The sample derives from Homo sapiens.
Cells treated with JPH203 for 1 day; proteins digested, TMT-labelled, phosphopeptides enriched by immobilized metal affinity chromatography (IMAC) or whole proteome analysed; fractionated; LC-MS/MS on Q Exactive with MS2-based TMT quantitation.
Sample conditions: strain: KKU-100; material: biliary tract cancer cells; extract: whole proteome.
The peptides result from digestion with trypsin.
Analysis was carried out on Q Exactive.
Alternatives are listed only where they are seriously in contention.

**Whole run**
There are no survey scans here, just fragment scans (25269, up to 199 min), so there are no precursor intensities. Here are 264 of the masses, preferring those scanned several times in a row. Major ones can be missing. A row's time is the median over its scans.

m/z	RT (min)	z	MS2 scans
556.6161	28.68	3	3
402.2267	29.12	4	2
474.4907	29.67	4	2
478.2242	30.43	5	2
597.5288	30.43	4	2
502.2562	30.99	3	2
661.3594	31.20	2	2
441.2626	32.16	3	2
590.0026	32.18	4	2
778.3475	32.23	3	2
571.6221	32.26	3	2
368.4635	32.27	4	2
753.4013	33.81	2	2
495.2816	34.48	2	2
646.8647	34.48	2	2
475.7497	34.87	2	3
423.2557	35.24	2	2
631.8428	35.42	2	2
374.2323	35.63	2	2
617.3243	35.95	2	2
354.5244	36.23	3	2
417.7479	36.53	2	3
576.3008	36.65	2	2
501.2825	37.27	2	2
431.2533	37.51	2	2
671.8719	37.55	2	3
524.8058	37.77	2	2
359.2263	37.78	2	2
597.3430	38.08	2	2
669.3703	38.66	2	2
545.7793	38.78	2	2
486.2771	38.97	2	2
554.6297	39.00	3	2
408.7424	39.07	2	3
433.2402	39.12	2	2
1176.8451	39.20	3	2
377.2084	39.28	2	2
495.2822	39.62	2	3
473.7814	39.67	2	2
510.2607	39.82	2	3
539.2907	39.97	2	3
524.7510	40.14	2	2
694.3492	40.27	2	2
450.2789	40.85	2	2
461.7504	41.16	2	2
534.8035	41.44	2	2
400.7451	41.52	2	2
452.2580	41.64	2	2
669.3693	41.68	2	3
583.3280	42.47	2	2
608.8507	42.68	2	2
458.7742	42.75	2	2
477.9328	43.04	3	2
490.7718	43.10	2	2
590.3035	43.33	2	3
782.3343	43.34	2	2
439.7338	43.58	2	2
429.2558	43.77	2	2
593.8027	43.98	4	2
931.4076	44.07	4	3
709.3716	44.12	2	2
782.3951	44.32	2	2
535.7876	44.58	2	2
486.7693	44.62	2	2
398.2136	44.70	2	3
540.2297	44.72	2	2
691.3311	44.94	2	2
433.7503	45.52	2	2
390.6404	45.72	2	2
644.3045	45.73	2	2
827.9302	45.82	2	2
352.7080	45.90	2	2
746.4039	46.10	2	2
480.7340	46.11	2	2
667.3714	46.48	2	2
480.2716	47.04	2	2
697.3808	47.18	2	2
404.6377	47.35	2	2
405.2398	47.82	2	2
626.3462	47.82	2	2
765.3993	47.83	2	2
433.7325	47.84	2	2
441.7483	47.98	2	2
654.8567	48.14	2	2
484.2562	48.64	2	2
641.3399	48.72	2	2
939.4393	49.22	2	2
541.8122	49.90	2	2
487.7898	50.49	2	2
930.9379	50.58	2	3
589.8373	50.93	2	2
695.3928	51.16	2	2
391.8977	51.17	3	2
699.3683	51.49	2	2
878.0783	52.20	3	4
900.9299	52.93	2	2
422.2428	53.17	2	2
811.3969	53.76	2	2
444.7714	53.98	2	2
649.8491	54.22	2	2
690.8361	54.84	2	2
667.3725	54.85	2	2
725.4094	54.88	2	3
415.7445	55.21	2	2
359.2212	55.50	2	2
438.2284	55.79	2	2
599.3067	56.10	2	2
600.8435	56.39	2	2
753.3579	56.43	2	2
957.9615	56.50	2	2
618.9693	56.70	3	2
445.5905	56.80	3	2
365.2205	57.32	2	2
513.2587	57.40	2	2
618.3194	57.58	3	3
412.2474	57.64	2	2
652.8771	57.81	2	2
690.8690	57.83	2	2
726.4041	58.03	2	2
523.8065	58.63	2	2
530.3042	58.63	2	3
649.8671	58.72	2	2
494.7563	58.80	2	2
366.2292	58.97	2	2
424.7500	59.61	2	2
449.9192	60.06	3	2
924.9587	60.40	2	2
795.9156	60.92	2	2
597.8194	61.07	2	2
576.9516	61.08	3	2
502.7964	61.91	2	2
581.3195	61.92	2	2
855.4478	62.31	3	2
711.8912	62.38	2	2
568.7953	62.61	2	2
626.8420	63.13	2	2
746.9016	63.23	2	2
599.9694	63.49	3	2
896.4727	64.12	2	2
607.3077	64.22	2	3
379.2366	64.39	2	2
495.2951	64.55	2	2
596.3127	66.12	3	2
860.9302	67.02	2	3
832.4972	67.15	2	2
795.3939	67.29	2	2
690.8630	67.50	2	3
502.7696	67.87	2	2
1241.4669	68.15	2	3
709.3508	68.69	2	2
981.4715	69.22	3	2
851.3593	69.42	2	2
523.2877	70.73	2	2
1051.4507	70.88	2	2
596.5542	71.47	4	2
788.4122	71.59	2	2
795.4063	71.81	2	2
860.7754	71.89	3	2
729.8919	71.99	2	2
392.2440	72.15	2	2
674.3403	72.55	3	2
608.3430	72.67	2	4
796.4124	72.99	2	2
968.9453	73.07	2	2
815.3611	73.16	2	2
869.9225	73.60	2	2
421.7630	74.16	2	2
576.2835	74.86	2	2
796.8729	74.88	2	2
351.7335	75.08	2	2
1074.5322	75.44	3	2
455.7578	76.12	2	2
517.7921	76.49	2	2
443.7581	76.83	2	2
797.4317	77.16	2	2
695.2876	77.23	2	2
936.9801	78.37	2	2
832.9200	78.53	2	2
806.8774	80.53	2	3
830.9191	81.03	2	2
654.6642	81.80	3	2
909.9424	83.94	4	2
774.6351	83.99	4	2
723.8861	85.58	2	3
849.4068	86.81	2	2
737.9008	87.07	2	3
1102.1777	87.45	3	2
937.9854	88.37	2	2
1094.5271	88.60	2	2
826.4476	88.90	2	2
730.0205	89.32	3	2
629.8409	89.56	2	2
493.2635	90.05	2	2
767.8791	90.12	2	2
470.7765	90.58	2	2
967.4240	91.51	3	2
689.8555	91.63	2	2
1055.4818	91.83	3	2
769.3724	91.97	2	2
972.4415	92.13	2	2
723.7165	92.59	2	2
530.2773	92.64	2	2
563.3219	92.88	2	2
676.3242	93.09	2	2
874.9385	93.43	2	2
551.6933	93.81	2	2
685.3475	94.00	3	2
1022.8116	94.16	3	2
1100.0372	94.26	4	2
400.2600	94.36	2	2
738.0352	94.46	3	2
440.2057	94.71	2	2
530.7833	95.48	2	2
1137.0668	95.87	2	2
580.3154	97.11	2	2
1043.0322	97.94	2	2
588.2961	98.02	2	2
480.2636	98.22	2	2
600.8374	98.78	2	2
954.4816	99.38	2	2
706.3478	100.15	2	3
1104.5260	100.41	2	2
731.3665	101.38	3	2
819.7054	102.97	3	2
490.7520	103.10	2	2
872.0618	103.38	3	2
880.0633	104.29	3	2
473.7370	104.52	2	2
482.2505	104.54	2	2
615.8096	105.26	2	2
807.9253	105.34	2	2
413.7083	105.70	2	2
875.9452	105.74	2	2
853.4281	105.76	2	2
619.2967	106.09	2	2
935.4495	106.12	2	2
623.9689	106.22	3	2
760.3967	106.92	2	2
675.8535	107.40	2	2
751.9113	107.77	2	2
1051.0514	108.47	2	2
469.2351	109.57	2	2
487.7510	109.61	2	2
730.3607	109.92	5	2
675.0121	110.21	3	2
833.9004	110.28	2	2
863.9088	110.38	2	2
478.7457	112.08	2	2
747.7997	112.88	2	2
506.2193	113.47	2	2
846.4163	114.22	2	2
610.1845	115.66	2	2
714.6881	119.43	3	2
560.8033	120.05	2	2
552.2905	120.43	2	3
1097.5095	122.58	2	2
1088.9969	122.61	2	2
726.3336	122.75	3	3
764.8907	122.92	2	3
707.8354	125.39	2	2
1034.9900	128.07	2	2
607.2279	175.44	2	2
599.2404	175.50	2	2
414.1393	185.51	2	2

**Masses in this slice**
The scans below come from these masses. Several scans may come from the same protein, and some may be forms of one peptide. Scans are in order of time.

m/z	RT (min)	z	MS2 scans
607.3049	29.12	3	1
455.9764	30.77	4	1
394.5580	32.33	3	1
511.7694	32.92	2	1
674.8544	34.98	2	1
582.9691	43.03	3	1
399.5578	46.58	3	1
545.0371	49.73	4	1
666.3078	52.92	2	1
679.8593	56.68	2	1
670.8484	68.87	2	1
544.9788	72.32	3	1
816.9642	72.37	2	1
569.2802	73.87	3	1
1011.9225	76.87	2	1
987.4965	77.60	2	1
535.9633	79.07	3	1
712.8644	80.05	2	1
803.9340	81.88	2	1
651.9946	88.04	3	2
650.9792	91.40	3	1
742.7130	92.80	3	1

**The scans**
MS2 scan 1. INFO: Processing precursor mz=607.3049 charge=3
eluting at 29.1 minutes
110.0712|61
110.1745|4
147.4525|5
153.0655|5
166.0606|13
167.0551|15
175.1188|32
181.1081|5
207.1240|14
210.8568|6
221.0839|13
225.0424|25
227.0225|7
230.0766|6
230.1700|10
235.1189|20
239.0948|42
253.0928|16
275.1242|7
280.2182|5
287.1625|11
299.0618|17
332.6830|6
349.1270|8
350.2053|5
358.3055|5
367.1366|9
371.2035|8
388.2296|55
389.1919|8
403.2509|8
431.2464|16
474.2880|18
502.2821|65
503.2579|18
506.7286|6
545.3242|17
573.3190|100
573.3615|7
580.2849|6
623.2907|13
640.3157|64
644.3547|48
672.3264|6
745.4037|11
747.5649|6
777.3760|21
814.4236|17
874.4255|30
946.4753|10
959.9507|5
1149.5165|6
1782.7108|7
Fragment ions:
* 175.1188 = y_1
* 388.2296 = y_3
* 503.2579 = y_4
* 640.3157 = y_5
* 777.3760 = y_6
* 389.1919 = y_6^2
* 874.4255 = y_7
* 431.2464 = b_3
* 502.2821 = b_4
* 573.3190 = b_5
* 644.3547 = b_6
* 745.4037 = b_7
* 946.4753 = b_9
* 371.2035 = y_3-17
* 623.2907 = y_5-17
* 814.4236 = b_8-18
* 403.2509 = a_3
* 474.2880 = a_4
* 545.3242 = a_5
* 207.1240 = internal PH-28
* 230.0766 = internal DN
* 235.1189 = internal PH
* 253.0928 = internal HD
* 275.1242 = internal HH
* 367.1366 = internal HDN
* 110.0712 = immonium H
* 230.1700 = whole tag
Assignment: (tmt)-GGSAAATSNPHHDNVR
P(correct): 0.99
Competing matches: none close

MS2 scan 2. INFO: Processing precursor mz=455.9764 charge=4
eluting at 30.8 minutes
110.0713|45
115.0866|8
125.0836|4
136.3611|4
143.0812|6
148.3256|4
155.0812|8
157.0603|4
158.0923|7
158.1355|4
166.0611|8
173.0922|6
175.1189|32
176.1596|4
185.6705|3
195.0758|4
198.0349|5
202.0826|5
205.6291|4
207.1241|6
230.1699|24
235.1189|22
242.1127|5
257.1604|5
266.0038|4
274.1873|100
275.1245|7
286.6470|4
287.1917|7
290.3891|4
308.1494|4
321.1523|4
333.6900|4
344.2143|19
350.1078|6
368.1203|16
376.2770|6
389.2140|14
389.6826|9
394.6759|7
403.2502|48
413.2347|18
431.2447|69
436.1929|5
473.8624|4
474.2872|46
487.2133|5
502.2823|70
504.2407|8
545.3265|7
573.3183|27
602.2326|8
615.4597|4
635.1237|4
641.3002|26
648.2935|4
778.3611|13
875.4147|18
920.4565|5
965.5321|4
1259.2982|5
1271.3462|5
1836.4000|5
Compared with scan 1, this peptide measures about 0.98 Da heavier. The peaks in common include scan 1's b_3, b_4, b_5 and y_1. Shifted by that mass, divided by the ion's charge: that scan's y_3 to 389.2140, y_4 to 504.2407, y_5 to 641.3002, y_6 to 778.3611, y_6^2 to 389.6826.
Fragment ions:
* 175.1189 = y_1
* 274.1873 = y_2
* 389.2140 = y_3
* 504.2407 = y_4
* 641.3002 = y_5
* 321.1523 = y_5^2
* 778.3611 = y_6
* 389.6826 = y_6^2
* 875.4147 = y_7
* 287.1917 = b_1
* 344.2143 = b_2
* 431.2447 = b_3
* 502.2823 = b_4
* 573.3183 = b_5
* 158.0923 = y_1-17
* 257.1604 = y_2-17
* 487.2133 = y_4-17
* 413.2347 = b_3-18
* 403.2502 = a_3
* 474.2872 = a_4
* 545.3265 = a_5
* 115.0866 = internal AA-28
* 143.0812 = internal AA
* 155.0812 = internal AT-18
* 173.0922 = internal AT
* 202.0826 = internal SN
* 207.1241 = internal PH-28
* 235.1189 = internal PH
* 275.1245 = internal HH
* 368.1203 = internal HDN(deam)
* 436.1929 = internal SNPH
* 602.2326 = internal PHHDN(deam)
* 110.0713 = immonium H
* 230.1699 = whole tag
Assignment: (tmt)-GGSAAATSNPHHDN(deam)VR
P(correct): 0.99
Competing matches: none close

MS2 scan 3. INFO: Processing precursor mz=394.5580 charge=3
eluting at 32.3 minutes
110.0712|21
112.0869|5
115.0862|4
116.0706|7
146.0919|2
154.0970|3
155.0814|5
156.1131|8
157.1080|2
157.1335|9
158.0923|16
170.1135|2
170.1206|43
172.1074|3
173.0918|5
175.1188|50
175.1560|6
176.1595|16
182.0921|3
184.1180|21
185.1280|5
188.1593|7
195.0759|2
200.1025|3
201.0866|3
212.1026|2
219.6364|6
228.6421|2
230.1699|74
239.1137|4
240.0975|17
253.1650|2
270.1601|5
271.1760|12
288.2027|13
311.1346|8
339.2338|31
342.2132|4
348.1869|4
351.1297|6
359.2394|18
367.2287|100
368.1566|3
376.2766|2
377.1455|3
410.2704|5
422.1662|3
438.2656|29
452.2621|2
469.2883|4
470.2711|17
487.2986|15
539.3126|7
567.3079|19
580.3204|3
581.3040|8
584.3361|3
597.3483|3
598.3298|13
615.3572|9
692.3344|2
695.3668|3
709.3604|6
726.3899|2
Fragment ions:
* 175.1188 = y_1
* 288.2027 = y_2
* 359.2394 = y_3
* 487.2986 = y_4
* 615.3572 = y_5
* 367.2287 = b_1
* 184.1180 = b_1^2
* 438.2656 = b_2
* 219.6364 = b_2^2
* 567.3079 = b_3
* 695.3668 = b_4
* 348.1869 = b_4^2
* 157.1080 = y_1-18
* 158.0923 = y_1-17
* 271.1760 = y_2-17
* 342.2132 = y_3-17
* 469.2883 = y_4-18
* 470.2711 = y_4-17
* 598.3298 = y_5-17
* 726.3899 = y_6-18
* 339.2338 = a_1
* 410.2704 = a_2
* 539.3126 = a_3
* 157.1335 = internal AL-28
* 172.1074 = internal QA-28
* 173.0918 = internal AE-28
* 185.1280 = internal AL
* 200.1025 = internal QA
* 201.0866 = internal AE
* 110.0712 = immonium H
* 112.0869 = immonium R-17
* 230.1699 = whole tag
Assignment: (tmt)-HAEQQALR
P(correct): 0.99
Competing matches: none close

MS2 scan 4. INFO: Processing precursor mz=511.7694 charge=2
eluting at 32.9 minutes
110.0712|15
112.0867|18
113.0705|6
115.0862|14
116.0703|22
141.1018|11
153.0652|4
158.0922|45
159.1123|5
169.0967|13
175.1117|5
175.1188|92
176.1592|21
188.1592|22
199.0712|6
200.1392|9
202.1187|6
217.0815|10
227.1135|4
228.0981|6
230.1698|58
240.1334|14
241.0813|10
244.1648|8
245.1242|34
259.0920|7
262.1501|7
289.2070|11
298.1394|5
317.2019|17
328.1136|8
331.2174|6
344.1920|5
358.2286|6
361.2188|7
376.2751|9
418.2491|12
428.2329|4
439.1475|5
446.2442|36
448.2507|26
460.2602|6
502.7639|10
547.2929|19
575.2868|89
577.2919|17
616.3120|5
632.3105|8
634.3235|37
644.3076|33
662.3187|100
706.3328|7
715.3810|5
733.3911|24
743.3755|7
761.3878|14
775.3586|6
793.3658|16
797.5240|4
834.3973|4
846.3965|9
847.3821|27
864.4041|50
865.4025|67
Fragment ions:
* 175.1188 = y_1
* 262.1501 = y_2
* 361.2188 = y_3
* 448.2507 = y_4
* 577.2919 = y_5
* 706.3328 = y_6
* 317.2019 = b_1
* 446.2442 = b_2
* 575.2868 = b_3
* 662.3187 = b_4
* 761.3878 = b_5
* 158.0922 = y_1-17
* 245.1242 = y_2-17
* 344.1920 = y_3-17
* 428.2329 = b_2-18
* 644.3076 = b_4-18
* 743.3755 = b_5-18
* 289.2070 = a_1
* 418.2491 = a_2
* 547.2929 = a_3
* 634.3235 = a_4
* 733.3911 = a_5
* 502.7639 = p-18^2
* 199.0712 = internal ES-18
* 217.0815 = internal ES
* 241.0813 = internal EE-18
* 259.0920 = internal EE
* 112.0867 = immonium R-17
* 230.1698 = whole tag
Assignment: (tmt)-SEESVSR
P(correct): 0.99
Competing matches: none close

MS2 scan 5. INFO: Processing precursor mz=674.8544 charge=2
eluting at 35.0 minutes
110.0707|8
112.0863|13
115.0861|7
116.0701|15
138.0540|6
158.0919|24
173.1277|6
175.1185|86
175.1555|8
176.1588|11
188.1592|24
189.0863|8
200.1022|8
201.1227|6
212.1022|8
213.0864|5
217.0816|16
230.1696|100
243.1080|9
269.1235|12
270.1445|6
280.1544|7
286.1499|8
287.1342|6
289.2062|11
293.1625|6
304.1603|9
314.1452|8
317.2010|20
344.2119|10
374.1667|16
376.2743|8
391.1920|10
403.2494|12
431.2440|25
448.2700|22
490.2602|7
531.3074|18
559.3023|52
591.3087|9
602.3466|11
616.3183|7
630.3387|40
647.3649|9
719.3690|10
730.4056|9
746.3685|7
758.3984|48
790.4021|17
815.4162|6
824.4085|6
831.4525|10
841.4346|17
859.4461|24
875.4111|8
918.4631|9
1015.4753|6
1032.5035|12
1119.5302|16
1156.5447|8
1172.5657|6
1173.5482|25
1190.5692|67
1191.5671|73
Fragment ions:
* 175.1185 = y_1
* 304.1603 = y_2
* 391.1920 = y_3
* 490.2602 = y_4
* 591.3087 = y_5
* 719.3690 = y_6
* 790.4021 = y_7
* 918.4631 = y_8
* 1032.5035 = y_9
* 317.2010 = b_1
* 431.2440 = b_2
* 559.3023 = b_3
* 630.3387 = b_4
* 758.3984 = b_5
* 859.4461 = b_6
* 158.0919 = y_1-17
* 286.1499 = y_2-18
* 287.1342 = y_2-17
* 374.1667 = y_3-17
* 1015.4753 = y_9-17
* 841.4346 = b_6-18
* 289.2062 = a_1
* 403.2494 = a_2
* 531.3074 = a_3
* 602.3466 = a_4
* 730.4056 = a_5
* 831.4525 = a_6
* 173.1277 = internal TV-28
* 189.0863 = internal SE-28
* 200.1022 = internal QA
* 201.1227 = internal TV
* 217.0816 = internal SE
* 243.1080 = internal NQ
* 314.1452 = internal NQA
* 112.0863 = immonium R-17
* 230.1696 = whole tag
Assignment: (tmt)-SNQAQTVSER
P(correct): 0.99
Competing matches: none close

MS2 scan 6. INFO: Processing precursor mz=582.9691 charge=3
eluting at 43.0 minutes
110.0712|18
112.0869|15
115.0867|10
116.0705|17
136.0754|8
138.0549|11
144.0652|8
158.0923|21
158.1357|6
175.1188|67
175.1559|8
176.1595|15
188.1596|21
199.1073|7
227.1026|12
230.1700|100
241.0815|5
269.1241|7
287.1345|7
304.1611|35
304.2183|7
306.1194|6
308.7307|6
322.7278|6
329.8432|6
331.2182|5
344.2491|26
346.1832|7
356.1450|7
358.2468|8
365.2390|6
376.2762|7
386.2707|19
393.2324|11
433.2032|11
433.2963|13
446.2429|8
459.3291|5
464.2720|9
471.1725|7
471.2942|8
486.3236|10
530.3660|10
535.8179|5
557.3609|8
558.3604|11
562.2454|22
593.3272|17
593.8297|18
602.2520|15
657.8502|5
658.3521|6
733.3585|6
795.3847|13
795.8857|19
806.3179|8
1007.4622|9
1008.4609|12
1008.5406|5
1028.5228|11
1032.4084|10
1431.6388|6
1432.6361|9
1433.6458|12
Fragment ions:
* 175.1188 = y_1
* 304.1611 = y_2
* 433.2032 = y_3
* 562.2454 = y_4
* 806.3179 = y_6
* 1032.4084 = y_8
* 322.7278 = b_2^2
* 358.2468 = b_3^2
* 471.2942 = b_5^2
* 535.8179 = b_6^2
* 593.3272 = b_7^2
* 657.8502 = b_8^2
* 158.0923 = y_1-17
* 287.1345 = y_2-17
* 356.1450 = internal PEE
* 471.1725 = internal PEED
* 112.0869 = immonium R-17
* 230.1700 = whole tag
* 593.8297 = b_7^2 M+1
* 658.3521 = b_8^2 M+1
Assignment: (tmt)-GK(tmt)APEEDEEER
P(correct): 0.99
Competing matches: none close

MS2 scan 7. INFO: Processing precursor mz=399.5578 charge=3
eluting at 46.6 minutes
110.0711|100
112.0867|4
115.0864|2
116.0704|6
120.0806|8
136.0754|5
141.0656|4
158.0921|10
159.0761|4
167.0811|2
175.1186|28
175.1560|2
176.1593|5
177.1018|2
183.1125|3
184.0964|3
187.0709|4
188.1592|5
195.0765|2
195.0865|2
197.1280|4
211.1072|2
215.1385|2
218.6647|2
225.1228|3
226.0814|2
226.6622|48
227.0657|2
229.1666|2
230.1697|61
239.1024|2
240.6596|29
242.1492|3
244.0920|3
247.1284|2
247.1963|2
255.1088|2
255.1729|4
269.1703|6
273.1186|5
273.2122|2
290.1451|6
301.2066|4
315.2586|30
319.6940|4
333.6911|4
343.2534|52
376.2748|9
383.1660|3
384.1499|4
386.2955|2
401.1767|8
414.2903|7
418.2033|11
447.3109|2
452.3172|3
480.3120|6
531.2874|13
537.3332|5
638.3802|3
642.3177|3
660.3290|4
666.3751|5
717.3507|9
Fragment ions:
* 175.1186 = y_1
* 290.1451 = y_2
* 418.2033 = y_3
* 531.2874 = y_4
* 660.3290 = y_5
* 717.3507 = y_6
* 343.2534 = b_1
* 480.3120 = b_2
* 240.6596 = b_2^2
* 537.3332 = b_3
* 269.1703 = b_3^2
* 666.3751 = b_4
* 333.6911 = b_4^2
* 158.0921 = y_1-17
* 273.1186 = y_2-17
* 401.1767 = y_3-17
* 642.3177 = y_5-18
* 315.2586 = a_1
* 452.3172 = a_2
* 638.3802 = a_4
* 159.0761 = internal GE-28
* 187.0709 = internal GE
* 195.0865 = internal HG
* 242.1492 = internal LQ
* 244.0920 = internal QD
* 110.0711 = immonium H
* 112.0867 = immonium R-17
* 230.1697 = whole tag
Assignment: (tmt)-LHGELQDR
P(correct): 0.99
Competing matches: none close

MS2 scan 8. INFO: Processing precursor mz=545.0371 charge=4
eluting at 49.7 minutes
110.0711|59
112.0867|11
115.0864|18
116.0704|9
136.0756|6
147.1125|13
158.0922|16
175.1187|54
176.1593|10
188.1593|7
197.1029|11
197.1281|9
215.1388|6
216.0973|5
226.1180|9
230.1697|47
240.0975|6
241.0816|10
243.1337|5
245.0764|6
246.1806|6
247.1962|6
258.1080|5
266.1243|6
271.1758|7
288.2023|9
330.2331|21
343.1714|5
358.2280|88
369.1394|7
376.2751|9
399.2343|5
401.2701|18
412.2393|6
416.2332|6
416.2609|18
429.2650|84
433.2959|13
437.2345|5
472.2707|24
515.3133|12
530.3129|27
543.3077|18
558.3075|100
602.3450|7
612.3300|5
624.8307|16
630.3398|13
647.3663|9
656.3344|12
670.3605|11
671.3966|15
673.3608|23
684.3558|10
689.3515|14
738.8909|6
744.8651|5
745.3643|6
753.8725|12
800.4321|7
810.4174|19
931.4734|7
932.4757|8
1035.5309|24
Fragment ions:
* 175.1187 = y_1
* 288.2023 = y_2
* 416.2609 = y_3
* 673.3608 = y_5
* 810.4174 = y_6
* 1035.5309 = y_8
* 624.8307 = y_10^2
* 689.3515 = y_11^2
* 753.8725 = y_12^2
* 358.2280 = b_1
* 429.2650 = b_2
* 558.3075 = b_3
* 671.3966 = b_4
* 800.4321 = b_5
* 684.3558 = b_10^2
* 158.0922 = y_1-17
* 271.1758 = y_2-17
* 399.2343 = y_3-17
* 656.3344 = y_5-17
* 744.8651 = y_12-18^2
* 745.3643 = y_12-17^2
* 412.2393 = b_2-17
* 330.2331 = a_1
* 401.2701 = a_2
* 530.3129 = a_3
* 215.1388 = internal EL-28
* 226.1180 = internal PQ
* 240.0975 = internal QE-18
* 243.1337 = internal EL
* 258.1080 = internal QE
* 266.1243 = internal QH
* 343.1714 = internal EGR
* 110.0711 = immonium H
* 112.0867 = immonium R-17
* 230.1697 = whole tag
Assignment: (tmt)-QAELEEGRPQHQEQLR
P(correct): 0.99
Competing matches: none close

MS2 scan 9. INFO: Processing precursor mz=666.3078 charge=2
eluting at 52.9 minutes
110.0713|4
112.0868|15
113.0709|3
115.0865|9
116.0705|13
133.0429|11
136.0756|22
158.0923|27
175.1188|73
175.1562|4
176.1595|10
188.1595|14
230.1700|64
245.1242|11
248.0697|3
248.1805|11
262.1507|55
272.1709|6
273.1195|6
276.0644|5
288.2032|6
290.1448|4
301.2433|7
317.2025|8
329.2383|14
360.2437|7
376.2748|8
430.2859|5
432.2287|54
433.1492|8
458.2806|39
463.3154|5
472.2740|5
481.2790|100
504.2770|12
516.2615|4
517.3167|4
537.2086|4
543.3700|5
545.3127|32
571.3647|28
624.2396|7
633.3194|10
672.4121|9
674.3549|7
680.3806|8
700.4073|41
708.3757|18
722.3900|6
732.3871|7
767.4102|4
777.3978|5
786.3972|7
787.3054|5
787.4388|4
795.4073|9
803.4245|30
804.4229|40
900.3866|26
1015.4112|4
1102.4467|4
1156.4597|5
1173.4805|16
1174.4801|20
Fragment ions:
* 175.1188 = y_1
* 290.1448 = y_2
* 537.2086 = y_4
* 624.2396 = y_5
* 787.3054 = y_6
* 900.3866 = y_7
* 1015.4112 = y_8
* 317.2025 = b_1
* 432.2287 = b_2
* 545.3127 = b_3
* 708.3757 = b_4
* 795.4073 = b_5
* 158.0923 = y_1-17
* 273.1195 = y_2-17
* 433.1492 = y_3-17
* 777.3978 = b_5-18
* 517.3167 = a_3
* 680.3806 = a_4
* 767.4102 = a_5
* 112.0868 = immonium R-17
* 133.0429 = immonium C(cam)
* 136.0756 = immonium Y
* 230.1700 = whole tag
Assignment: (tmt)-SDLYSSC(cam)DR
P(correct): 0.99
Competing matches: none close

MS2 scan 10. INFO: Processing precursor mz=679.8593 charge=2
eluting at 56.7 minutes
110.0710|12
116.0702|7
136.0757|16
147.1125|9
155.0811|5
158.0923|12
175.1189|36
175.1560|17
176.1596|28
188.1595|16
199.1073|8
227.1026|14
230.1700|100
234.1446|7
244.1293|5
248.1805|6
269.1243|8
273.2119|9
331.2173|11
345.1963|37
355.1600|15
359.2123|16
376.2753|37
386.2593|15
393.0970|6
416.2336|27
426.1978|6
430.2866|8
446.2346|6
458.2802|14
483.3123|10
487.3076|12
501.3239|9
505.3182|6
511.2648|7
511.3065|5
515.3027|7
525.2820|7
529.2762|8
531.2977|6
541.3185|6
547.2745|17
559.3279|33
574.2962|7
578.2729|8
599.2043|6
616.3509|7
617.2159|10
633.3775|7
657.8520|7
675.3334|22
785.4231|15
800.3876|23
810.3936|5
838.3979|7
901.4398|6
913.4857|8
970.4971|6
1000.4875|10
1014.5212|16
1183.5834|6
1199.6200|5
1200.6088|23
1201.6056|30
Fragment ions:
* 175.1189 = y_1
* 446.2346 = y_4
* 574.2962 = y_5
* 800.3876 = y_7
* 901.4398 = y_8
* 1014.5212 = y_9
* 345.1963 = b_1
* 458.2802 = b_2
* 559.3279 = b_3
* 785.4231 = b_5
* 913.4857 = b_6
* 158.0923 = y_1-17
* 541.3185 = b_3-18
* 430.2866 = a_2
* 355.1600 = internal PEQ
* 426.1978 = internal PEQA
* 230.1700 = whole tag
Assignment: (tmt)-DLTPEQAAER
P(correct): 0.99
Competing matches: none close

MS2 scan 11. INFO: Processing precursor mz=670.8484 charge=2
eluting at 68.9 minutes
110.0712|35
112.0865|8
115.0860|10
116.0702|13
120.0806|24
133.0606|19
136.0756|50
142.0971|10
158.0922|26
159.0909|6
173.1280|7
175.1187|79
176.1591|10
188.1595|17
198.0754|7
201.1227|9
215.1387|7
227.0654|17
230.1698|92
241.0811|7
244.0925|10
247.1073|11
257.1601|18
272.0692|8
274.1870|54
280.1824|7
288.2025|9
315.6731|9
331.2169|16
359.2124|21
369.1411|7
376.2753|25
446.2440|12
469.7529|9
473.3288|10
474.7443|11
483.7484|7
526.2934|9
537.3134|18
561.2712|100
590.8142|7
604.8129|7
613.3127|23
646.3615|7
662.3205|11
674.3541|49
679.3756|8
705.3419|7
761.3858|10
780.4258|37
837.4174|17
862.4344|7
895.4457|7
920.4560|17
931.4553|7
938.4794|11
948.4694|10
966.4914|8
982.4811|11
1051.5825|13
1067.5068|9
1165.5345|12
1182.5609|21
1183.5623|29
Fragment ions:
* 175.1187 = y_1
* 274.1870 = y_2
* 780.4258 = y_6
* 895.4457 = y_7
* 982.4811 = y_8
* 359.2124 = b_1
* 446.2440 = b_2
* 561.2712 = b_3
* 674.3541 = b_4
* 837.4174 = b_5
* 1067.5068 = b_7
* 158.0922 = y_1-17
* 257.1601 = y_2-17
* 920.4560 = b_6-18
* 331.2169 = a_1
* 646.3615 = a_4
* 112.0865 = immonium R-17
* 136.0756 = immonium Y
* 230.1698 = whole tag
Assignment: (tmt)-ESDIYTEVR
P(correct): 0.99
Competing matches: none close

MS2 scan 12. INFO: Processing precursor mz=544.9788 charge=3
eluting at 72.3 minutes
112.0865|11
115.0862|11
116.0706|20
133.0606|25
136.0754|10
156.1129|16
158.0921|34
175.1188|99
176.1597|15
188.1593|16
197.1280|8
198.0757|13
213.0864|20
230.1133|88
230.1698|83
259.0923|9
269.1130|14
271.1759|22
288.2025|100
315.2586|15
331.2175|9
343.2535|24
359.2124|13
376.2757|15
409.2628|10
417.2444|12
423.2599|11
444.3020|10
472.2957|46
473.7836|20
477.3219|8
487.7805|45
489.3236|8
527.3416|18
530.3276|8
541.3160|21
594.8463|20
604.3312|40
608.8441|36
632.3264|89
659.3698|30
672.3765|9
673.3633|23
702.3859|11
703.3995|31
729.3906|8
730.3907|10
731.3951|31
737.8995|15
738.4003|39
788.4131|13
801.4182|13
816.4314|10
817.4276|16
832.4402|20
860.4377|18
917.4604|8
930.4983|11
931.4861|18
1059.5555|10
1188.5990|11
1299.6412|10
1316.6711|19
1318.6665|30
Fragment ions:
* 175.1188 = y_1
* 288.2025 = y_2
* 417.2444 = y_3
* 659.3698 = y_5
* 788.4131 = y_6
* 917.4604 = y_7
* 359.2124 = b_1
* 423.2599 = b_3^2
* 487.7805 = b_4^2
* 608.8441 = b_6^2
* 673.3633 = b_7^2
* 158.0921 = y_1-17
* 271.1759 = y_2-17
* 331.2175 = a_1
* 112.0865 = immonium R-17
* 230.1698 = whole tag
Assignment: (tmt)-EK(tmt)EELEEIR
P(correct): 0.99
Competing matches: none close

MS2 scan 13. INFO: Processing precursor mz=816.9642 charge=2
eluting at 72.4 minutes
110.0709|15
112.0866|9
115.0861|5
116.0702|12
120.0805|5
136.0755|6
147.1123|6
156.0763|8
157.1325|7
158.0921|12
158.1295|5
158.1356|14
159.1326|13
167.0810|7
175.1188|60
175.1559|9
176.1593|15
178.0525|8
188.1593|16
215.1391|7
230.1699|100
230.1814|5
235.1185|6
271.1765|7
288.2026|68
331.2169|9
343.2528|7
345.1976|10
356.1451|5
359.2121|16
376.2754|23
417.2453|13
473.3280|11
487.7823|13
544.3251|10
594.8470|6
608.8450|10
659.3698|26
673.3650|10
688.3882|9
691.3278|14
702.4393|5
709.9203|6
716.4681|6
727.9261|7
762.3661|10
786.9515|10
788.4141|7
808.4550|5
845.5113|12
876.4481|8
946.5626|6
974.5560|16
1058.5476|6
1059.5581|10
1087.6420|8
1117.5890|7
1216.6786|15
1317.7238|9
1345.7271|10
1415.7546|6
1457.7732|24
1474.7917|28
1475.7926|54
The same neutral mass as scan 12, at another charge and at about the same time. Shared peaks include that scan's b_4^2, b_6^2, b_7^2, y_1, y_2, y_3, y_5 and y_6.
Fragment ions:
* 175.1188 = y_1
* 288.2026 = y_2
* 417.2453 = y_3
* 659.3698 = y_5
* 788.4141 = y_6
* 359.2121 = b_1
* 716.4681 = b_2
* 845.5113 = b_3
* 974.5560 = b_4
* 487.7823 = b_4^2
* 1087.6420 = b_5
* 544.3251 = b_5^2
* 1216.6786 = b_6
* 608.8450 = b_6^2
* 1345.7271 = b_7
* 673.3650 = b_7^2
* 158.0921 = y_1-17
* 271.1765 = y_2-17
* 331.2169 = a_1
* 946.5626 = a_4
* 1317.7238 = a_7
* 808.4550 = p-17^2
* 112.0866 = immonium R-17
* 230.1699 = whole tag
Assignment: (tmt)-EK(tmt)EELEEIR
P(correct): 0.99
Competing matches: none close

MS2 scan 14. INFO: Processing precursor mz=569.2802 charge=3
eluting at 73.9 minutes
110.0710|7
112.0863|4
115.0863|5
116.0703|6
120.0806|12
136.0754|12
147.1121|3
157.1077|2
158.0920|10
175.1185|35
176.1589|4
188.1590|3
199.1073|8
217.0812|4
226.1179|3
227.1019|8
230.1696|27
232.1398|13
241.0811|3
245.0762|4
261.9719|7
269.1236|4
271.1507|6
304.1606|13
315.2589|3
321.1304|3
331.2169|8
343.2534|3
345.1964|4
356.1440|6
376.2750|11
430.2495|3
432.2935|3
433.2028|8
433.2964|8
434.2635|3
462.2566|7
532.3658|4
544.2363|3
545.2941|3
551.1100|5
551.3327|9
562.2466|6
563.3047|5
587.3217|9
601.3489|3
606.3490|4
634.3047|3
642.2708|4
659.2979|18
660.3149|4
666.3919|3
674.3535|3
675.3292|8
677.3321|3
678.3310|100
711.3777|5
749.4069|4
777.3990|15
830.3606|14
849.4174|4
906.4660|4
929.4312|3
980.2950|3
Fragment ions:
* 175.1185 = y_1
* 304.1606 = y_2
* 433.2028 = y_3
* 562.2466 = y_4
* 659.2979 = y_5
* 830.3606 = y_7
* 929.4312 = y_8
* 331.2169 = b_1
* 462.2566 = b_2
* 563.3047 = b_3
* 678.3310 = b_4
* 777.3990 = b_5
* 157.1077 = y_1-18
* 158.0920 = y_1-17
* 544.2363 = y_4-18
* 642.2708 = y_5-17
* 545.2941 = b_3-18
* 660.3149 = b_4-18
* 434.2635 = a_2
* 749.4069 = a_5
* 199.1073 = internal PE-28
* 217.0812 = internal TD
* 227.1019 = internal PE
* 269.1236 = internal GNP
* 356.1440 = internal PEE
* 112.0863 = immonium R-17
* 230.1696 = whole tag
Assignment: (tmt)-TMTDVVGNPEEER
P(correct): 0.99
Competing matches: none close

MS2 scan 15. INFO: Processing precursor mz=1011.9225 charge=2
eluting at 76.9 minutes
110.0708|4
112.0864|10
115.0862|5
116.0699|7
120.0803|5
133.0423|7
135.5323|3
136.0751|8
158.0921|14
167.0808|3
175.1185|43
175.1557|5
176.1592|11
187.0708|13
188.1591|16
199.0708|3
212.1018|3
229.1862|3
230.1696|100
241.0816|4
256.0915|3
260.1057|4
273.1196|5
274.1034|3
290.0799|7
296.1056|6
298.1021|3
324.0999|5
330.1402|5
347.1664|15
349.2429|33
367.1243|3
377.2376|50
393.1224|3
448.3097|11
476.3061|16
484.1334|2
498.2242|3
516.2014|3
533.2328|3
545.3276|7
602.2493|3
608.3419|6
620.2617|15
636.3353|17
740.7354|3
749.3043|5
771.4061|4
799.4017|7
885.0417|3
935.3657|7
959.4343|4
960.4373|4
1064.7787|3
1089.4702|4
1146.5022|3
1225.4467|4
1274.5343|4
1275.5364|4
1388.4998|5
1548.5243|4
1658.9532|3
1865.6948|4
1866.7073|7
Fragment ions:
* 175.1185 = y_1
* 347.1664 = y_3
* 533.2328 = y_5
* 620.2617 = y_6
* 749.3043 = y_7
* 935.3657 = y_9
* 377.2376 = b_1
* 476.3061 = b_2
* 636.3353 = b_3
* 799.4017 = b_4
* 959.4343 = b_5
* 1274.5343 = b_8
* 158.0921 = y_1-17
* 273.1196 = y_2-17
* 330.1402 = y_3-17
* 516.2014 = y_5-17
* 602.2493 = y_6-18
* 349.2429 = a_1
* 448.3097 = a_2
* 608.3419 = a_3
* 771.4061 = a_4
* 187.0708 = internal EG
* 256.0915 = internal ESG-18
* 260.1057 = internal VC(cam)
* 274.1034 = internal ESG
* 290.0799 = internal C(cam)E
* 296.1056 = internal C(cam)Y-28
* 324.0999 = internal C(cam)Y
* 484.1334 = internal C(cam)YC(cam)
* 112.0864 = immonium R-17
* 120.0803 = immonium F
* 133.0423 = immonium C(cam)
* 136.0751 = immonium Y
* 230.1696 = whole tag
* 960.4373 = b_5 M+1
* 1275.5364 = b_8 M+1
Assignment: (tmt)-FVC(cam)YC(cam)EGEESGEGDR
P(correct): 0.99
Competing matches: none close

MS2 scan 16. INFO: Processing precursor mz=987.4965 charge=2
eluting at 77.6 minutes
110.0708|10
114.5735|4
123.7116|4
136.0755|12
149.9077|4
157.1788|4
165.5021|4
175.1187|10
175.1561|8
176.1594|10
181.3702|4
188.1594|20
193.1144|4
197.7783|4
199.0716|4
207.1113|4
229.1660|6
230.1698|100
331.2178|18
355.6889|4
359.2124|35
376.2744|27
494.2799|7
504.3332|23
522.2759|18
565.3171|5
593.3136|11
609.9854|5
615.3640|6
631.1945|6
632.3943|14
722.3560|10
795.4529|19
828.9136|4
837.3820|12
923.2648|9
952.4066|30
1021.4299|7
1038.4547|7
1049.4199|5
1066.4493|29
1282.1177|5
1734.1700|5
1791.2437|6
Fragment ions:
* 376.2744 = y_1
* 504.3332 = y_2
* 632.3943 = y_3
* 795.4529 = y_4
* 359.2124 = b_1
* 522.2759 = b_2
* 593.3136 = b_3
* 722.3560 = b_4
* 837.3820 = b_5
* 952.4066 = b_6
* 1066.4493 = b_7
* 615.3640 = y_3-17
* 1049.4199 = b_7-17
* 331.2178 = a_1
* 494.2799 = a_2
* 565.3171 = a_3
* 1038.4547 = a_7
* 136.0755 = immonium Y
* 230.1698 = whole tag
Assignment: (tmt)-EYAEDDNIYQQK(tmt)
P(correct): 0.99
Competing matches: none close

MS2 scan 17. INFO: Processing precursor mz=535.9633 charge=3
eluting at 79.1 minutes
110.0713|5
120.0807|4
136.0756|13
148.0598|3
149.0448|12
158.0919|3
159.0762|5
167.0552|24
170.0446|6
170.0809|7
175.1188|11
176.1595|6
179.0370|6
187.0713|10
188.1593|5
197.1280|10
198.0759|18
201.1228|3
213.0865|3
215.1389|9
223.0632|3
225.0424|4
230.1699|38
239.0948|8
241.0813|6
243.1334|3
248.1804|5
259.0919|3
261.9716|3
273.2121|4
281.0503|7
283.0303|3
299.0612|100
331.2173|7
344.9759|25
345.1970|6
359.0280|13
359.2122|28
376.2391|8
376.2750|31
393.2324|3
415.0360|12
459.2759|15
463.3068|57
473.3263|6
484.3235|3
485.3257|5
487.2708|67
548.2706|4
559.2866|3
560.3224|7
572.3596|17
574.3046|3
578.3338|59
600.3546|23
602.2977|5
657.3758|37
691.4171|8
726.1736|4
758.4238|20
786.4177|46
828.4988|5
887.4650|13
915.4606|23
Fragment ions:
* 376.2750 = y_1
* 463.3068 = y_2
* 578.3338 = y_3
* 691.4171 = y_4
* 359.2122 = b_1
* 487.2708 = b_2
* 600.3546 = b_3
* 657.3758 = b_4
* 786.4177 = b_5
* 915.4606 = b_6
* 560.3224 = y_3-18
* 331.2173 = a_1
* 459.2759 = a_2
* 572.3596 = a_3
* 758.4238 = a_5
* 887.4650 = a_6
* 159.0762 = internal GE-28
* 187.0713 = internal GE
* 215.1389 = internal EI-28
* 241.0813 = internal EE-18
* 243.1334 = internal EI
* 259.0919 = internal EE
* 230.1699 = whole tag
Assignment: (tmt)-EQLGEEIDSK(tmt)
P(correct): 0.99
Competing matches: none close

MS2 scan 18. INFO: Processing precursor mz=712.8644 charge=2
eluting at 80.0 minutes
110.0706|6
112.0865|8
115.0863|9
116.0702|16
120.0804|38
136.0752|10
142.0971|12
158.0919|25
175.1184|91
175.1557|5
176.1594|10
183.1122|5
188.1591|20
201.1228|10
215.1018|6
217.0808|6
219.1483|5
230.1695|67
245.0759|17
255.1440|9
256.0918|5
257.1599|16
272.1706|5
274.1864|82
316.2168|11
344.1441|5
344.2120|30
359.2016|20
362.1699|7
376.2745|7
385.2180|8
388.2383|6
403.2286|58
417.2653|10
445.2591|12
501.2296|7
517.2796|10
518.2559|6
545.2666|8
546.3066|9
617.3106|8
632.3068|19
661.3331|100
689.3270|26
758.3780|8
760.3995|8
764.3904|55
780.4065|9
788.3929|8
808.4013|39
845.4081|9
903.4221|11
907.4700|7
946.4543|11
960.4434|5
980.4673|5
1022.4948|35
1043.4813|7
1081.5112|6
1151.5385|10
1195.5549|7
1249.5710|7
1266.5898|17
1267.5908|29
Fragment ions:
* 175.1184 = y_1
* 274.1864 = y_2
* 403.2286 = y_3
* 518.2559 = y_4
* 764.3904 = y_6
* 980.4673 = y_8
* 1081.5112 = y_9
* 344.2120 = b_1
* 445.2591 = b_2
* 546.3066 = b_3
* 661.3331 = b_4
* 808.4013 = b_5
* 907.4700 = b_6
* 1022.4948 = b_7
* 1151.5385 = b_8
* 158.0919 = y_1-17
* 257.1599 = y_2-17
* 385.2180 = y_3-18
* 501.2296 = y_4-17
* 316.2168 = a_1
* 417.2653 = a_2
* 780.4065 = a_5
* 215.1018 = internal VD
* 217.0808 = internal TD
* 245.0759 = internal DE
* 344.1441 = internal VDE
* 362.1699 = internal DFV
* 112.0865 = immonium R-17
* 120.0804 = immonium F
* 230.1695 = whole tag
Assignment: (tmt)-NTTDFVDEVR
P(correct): 0.99
Competing matches: none close

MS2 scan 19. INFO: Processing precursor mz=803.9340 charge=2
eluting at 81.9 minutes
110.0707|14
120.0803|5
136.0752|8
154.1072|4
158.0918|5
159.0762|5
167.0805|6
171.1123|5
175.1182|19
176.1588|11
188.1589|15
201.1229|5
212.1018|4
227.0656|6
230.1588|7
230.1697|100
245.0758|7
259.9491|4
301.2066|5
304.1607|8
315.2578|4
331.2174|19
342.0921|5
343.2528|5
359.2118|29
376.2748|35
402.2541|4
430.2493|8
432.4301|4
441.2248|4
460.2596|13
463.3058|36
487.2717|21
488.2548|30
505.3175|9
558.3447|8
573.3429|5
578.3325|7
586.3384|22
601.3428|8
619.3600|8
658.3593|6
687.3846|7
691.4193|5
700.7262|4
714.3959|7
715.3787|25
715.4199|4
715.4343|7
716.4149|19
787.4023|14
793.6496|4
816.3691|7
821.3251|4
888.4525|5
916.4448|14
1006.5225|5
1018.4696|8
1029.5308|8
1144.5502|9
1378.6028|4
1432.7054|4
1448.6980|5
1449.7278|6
Against scan 17, this peptide measures about 0.99 Da heavier. The peaks in common include that scan's b_1, y_1, y_2, y_3 and y_4. Moved by the same mass: that scan's b_2 to 488.2548, b_3 to 601.3428, b_4 to 658.3593, b_5 to 787.4023, b_6 to 916.4448.
Fragment ions:
* 376.2748 = y_1
* 463.3058 = y_2
* 578.3325 = y_3
* 691.4193 = y_4
* 1006.5225 = y_7
* 359.2118 = b_1
* 488.2548 = b_2
* 601.3428 = b_3
* 658.3593 = b_4
* 787.4023 = b_5
* 916.4448 = b_6
* 1029.5308 = b_7
* 1144.5502 = b_8
* 331.2174 = a_1
* 460.2596 = a_2
* 573.3429 = a_3
* 888.4525 = a_6
* 230.1697 = whole tag
Assignment: (tmt)-EQ(deam)LGEEIDSK(tmt)
P(correct): 0.98
Competing matches: none close

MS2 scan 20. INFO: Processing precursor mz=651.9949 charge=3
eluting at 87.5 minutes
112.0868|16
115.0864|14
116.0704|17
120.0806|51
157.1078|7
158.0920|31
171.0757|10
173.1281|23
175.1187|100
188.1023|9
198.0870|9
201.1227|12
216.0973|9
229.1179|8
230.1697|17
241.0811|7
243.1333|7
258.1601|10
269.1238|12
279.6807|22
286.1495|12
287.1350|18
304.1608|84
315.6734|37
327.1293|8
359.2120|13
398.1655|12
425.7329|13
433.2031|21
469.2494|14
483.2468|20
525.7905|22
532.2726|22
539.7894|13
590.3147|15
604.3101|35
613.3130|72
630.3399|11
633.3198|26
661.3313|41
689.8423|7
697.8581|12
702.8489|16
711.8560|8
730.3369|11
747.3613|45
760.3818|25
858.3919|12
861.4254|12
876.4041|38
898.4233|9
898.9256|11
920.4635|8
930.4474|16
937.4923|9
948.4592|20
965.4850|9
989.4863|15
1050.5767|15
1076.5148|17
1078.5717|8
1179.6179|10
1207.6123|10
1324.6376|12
Fragment ions:
* 175.1187 = y_1
* 304.1608 = y_2
* 433.2031 = y_3
* 532.2726 = y_4
* 633.3198 = y_5
* 747.3613 = y_6
* 876.4041 = y_7
* 989.4863 = y_8
* 1076.5148 = y_9
* 1324.6376 = y_11
* 359.2120 = b_1
* 258.1601 = b_2^2
* 630.3399 = b_3
* 315.6734 = b_3^2
* 965.4850 = b_6
* 483.2468 = b_6^2
* 1078.5717 = b_7
* 539.7894 = b_7^2
* 1207.6123 = b_8
* 604.3101 = b_8^2
* 661.3313 = b_9^2
* 711.8560 = b_10^2
* 157.1078 = y_1-18
* 158.0920 = y_1-17
* 286.1495 = y_2-18
* 287.1350 = y_2-17
* 730.3369 = y_6-17
* 858.3919 = y_7-18
* 613.3130 = b_3-17
* 760.3818 = b_4-17
* 861.4254 = b_5-17
* 948.4592 = b_6-17
* 702.8489 = b_10-18^2
* 937.4923 = a_6
* 1050.5767 = a_7
* 1179.6179 = a_8
* 173.1281 = internal SL-28
* 188.1023 = internal NT-28
* 198.0870 = internal NT-18
* 201.1227 = internal SL
* 216.0973 = internal NT
* 229.1179 = internal VE
* 243.1333 = internal LE
* 112.0868 = immonium R-17
* 120.0806 = immonium F
* 230.1697 = whole tag
Assignment: (tmt)-ERDFTSLENTVEER
P(correct): 0.99
Competing matches: none close

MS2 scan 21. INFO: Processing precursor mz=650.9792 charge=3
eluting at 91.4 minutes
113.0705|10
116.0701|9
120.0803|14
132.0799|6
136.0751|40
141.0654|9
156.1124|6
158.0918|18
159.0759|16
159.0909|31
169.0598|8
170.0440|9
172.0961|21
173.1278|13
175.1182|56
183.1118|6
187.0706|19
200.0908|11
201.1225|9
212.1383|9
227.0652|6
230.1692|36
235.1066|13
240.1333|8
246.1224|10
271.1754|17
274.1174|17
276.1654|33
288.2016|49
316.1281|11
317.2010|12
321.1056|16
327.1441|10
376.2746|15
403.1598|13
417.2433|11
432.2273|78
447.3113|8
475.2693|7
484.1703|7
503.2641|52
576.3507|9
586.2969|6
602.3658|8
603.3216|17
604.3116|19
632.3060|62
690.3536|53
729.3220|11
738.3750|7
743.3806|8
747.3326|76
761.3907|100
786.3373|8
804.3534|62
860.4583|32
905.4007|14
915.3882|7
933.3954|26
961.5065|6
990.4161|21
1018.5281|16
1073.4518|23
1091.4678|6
Fragment ions:
* 175.1182 = y_1
* 288.2016 = y_2
* 417.2433 = y_3
* 603.3216 = y_4
* 690.3536 = y_5
* 761.3907 = y_6
* 860.4583 = y_7
* 961.5065 = y_8
* 1018.5281 = y_9
* 317.2010 = b_1
* 432.2273 = b_2
* 503.2641 = b_3
* 632.3060 = b_4
* 747.3326 = b_5
* 804.3534 = b_6
* 933.3954 = b_7
* 990.4161 = b_8
* 1091.4678 = b_9
* 158.0918 = y_1-17
* 271.1754 = y_2-17
* 586.2969 = y_4-17
* 743.3806 = y_6-18
* 729.3220 = b_5-18
* 786.3373 = b_6-18
* 915.3882 = b_7-18
* 1073.4518 = b_9-18
* 475.2693 = a_3
* 604.3116 = a_4
* 905.4007 = a_7
* 141.0654 = internal GT-18
* 159.0759 = internal GT
* 173.1278 = internal TV-28
* 183.1118 = internal TV-18
* 187.0706 = internal DA
* 201.1225 = internal TV
* 246.1224 = internal SW-28
* 274.1174 = internal SW
* 316.1281 = internal WE
* 403.1598 = internal SWE
* 159.0909 = immonium W
* 230.1692 = whole tag
Assignment: (tmt)-SDAEDGEGTVASWELR
P(correct): 0.99
Competing matches: none close

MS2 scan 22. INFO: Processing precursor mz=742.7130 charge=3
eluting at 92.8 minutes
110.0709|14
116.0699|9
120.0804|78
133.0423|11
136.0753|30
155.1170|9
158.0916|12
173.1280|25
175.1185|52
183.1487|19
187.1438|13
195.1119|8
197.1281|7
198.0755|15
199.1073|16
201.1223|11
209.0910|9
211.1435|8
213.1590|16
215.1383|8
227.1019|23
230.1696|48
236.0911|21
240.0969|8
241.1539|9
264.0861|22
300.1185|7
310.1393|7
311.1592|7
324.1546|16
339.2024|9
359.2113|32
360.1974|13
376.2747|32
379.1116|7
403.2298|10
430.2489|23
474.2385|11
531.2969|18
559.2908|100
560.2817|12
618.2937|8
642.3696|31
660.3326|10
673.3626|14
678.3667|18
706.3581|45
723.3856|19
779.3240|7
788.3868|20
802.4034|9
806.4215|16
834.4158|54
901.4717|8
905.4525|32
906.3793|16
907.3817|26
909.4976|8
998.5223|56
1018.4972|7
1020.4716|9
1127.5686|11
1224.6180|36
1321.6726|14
Fragment ions:
* 175.1185 = y_1
* 403.2298 = y_3
* 660.3326 = y_5
* 788.3868 = y_6
* 901.4717 = y_7
* 998.5223 = y_8
* 1127.5686 = y_9
* 1224.6180 = y_10
* 1321.6726 = y_11
* 359.2113 = b_1
* 430.2489 = b_2
* 559.2908 = b_3
* 706.3581 = b_4
* 834.4158 = b_5
* 905.4525 = b_6
* 158.0916 = y_1-17
* 531.2969 = a_3
* 678.3667 = a_4
* 806.4215 = a_5
* 183.1487 = internal PI-28
* 195.1119 = internal PP
* 199.1073 = internal PE-28
* 209.0910 = internal PE-18
* 211.1435 = internal PI
* 227.1019 = internal PE
* 324.1546 = internal PPE
* 339.2024 = internal PIQ
* 120.0804 = immonium F
* 230.1696 = whole tag
Assignment: (tmt)-EAEFQAPPEPIQQEVER
P(correct): 0.99
Competing matches: none close

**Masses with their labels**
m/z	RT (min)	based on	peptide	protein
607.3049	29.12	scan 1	(tmt)-GGSAAATSNPHHDNVR	MFF
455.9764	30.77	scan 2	(tmt)-GGSAAATSNPHHDN(deam)VR	MFF
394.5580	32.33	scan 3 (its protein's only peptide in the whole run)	(tmt)-HAEQQALR	CARM1 (rests on one peptide)
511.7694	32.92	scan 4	(tmt)-SEESVSR	CKAP4
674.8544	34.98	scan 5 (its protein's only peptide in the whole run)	(tmt)-SNQAQTVSER	IBTK (rests on one peptide)
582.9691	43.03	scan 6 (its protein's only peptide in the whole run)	(tmt)-GK(tmt)APEEDEEER	SPG7 (rests on one peptide)
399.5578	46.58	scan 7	(tmt)-LHGELQDR	DDX21
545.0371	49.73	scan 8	(tmt)-QAELEEGRPQHQEQLR	GOLIM4
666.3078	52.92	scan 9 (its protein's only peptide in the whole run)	(tmt)-SDLYSSC(cam)DR	RBMXL1 (rests on one peptide)
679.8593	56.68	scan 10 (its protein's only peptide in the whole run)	(tmt)-DLTPEQAAER	GALT (rests on one peptide)
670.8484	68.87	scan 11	(tmt)-ESDIYTEVR	CKAP4
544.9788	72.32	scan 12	(tmt)-EK(tmt)EELEEIR	RBM25
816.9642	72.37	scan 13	(tmt)-EK(tmt)EELEEIR	RBM25
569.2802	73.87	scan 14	(tmt)-TMTDVVGNPEEER	SMARCD1
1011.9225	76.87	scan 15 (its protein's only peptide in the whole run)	(tmt)-FVC(cam)YC(cam)EGEESGEGDR	PAXX (rests on one peptide)
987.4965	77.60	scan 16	(tmt)-EYAEDDNIYQQK(tmt)	OTUB1
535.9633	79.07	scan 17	(tmt)-EQLGEEIDSK(tmt)	DDX21
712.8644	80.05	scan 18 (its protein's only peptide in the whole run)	(tmt)-NTTDFVDEVR	RPP38 (rests on one peptide)
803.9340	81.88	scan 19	(tmt)-EQ(deam)LGEEIDSK(tmt)	DDX21
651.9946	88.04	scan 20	(tmt)-ERDFTSLENTVEER	CKAP4
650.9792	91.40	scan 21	(tmt)-SDAEDGEGTVASWELR	SMARCD1
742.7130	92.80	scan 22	(tmt)-EAEFQAPPEPIQQEVER	GOLIM4

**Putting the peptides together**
- Scans 4, 11 and 20: 3 peptides of Cytoskeleton-associated protein 4 (CKAP4, Q07065). These scans cover residues 227-240, 318-326 and 359-365 of its 602 residues.
- Scans 7, 17 and 19: 2 peptides of Nucleolar RNA helicase 2 (DDX21, Q9NR30). These scans cover residues 248-255 and 659-668 of its 783 residues.
- Scans 8 and 22: 2 peptides of Golgi integral membrane protein 4 (GOLIM4, O00461). These scans cover residues 311-327 and 463-478 of its 696 residues.
- Scans 14 and 21: 2 peptides of SWI/SNF-related matrix-associated actin-dependent regulator of chromatin subfamily D member 1 (SMARCD1, Q96GM5). These scans cover residues 195-210 and 465-477 of its 515 residues.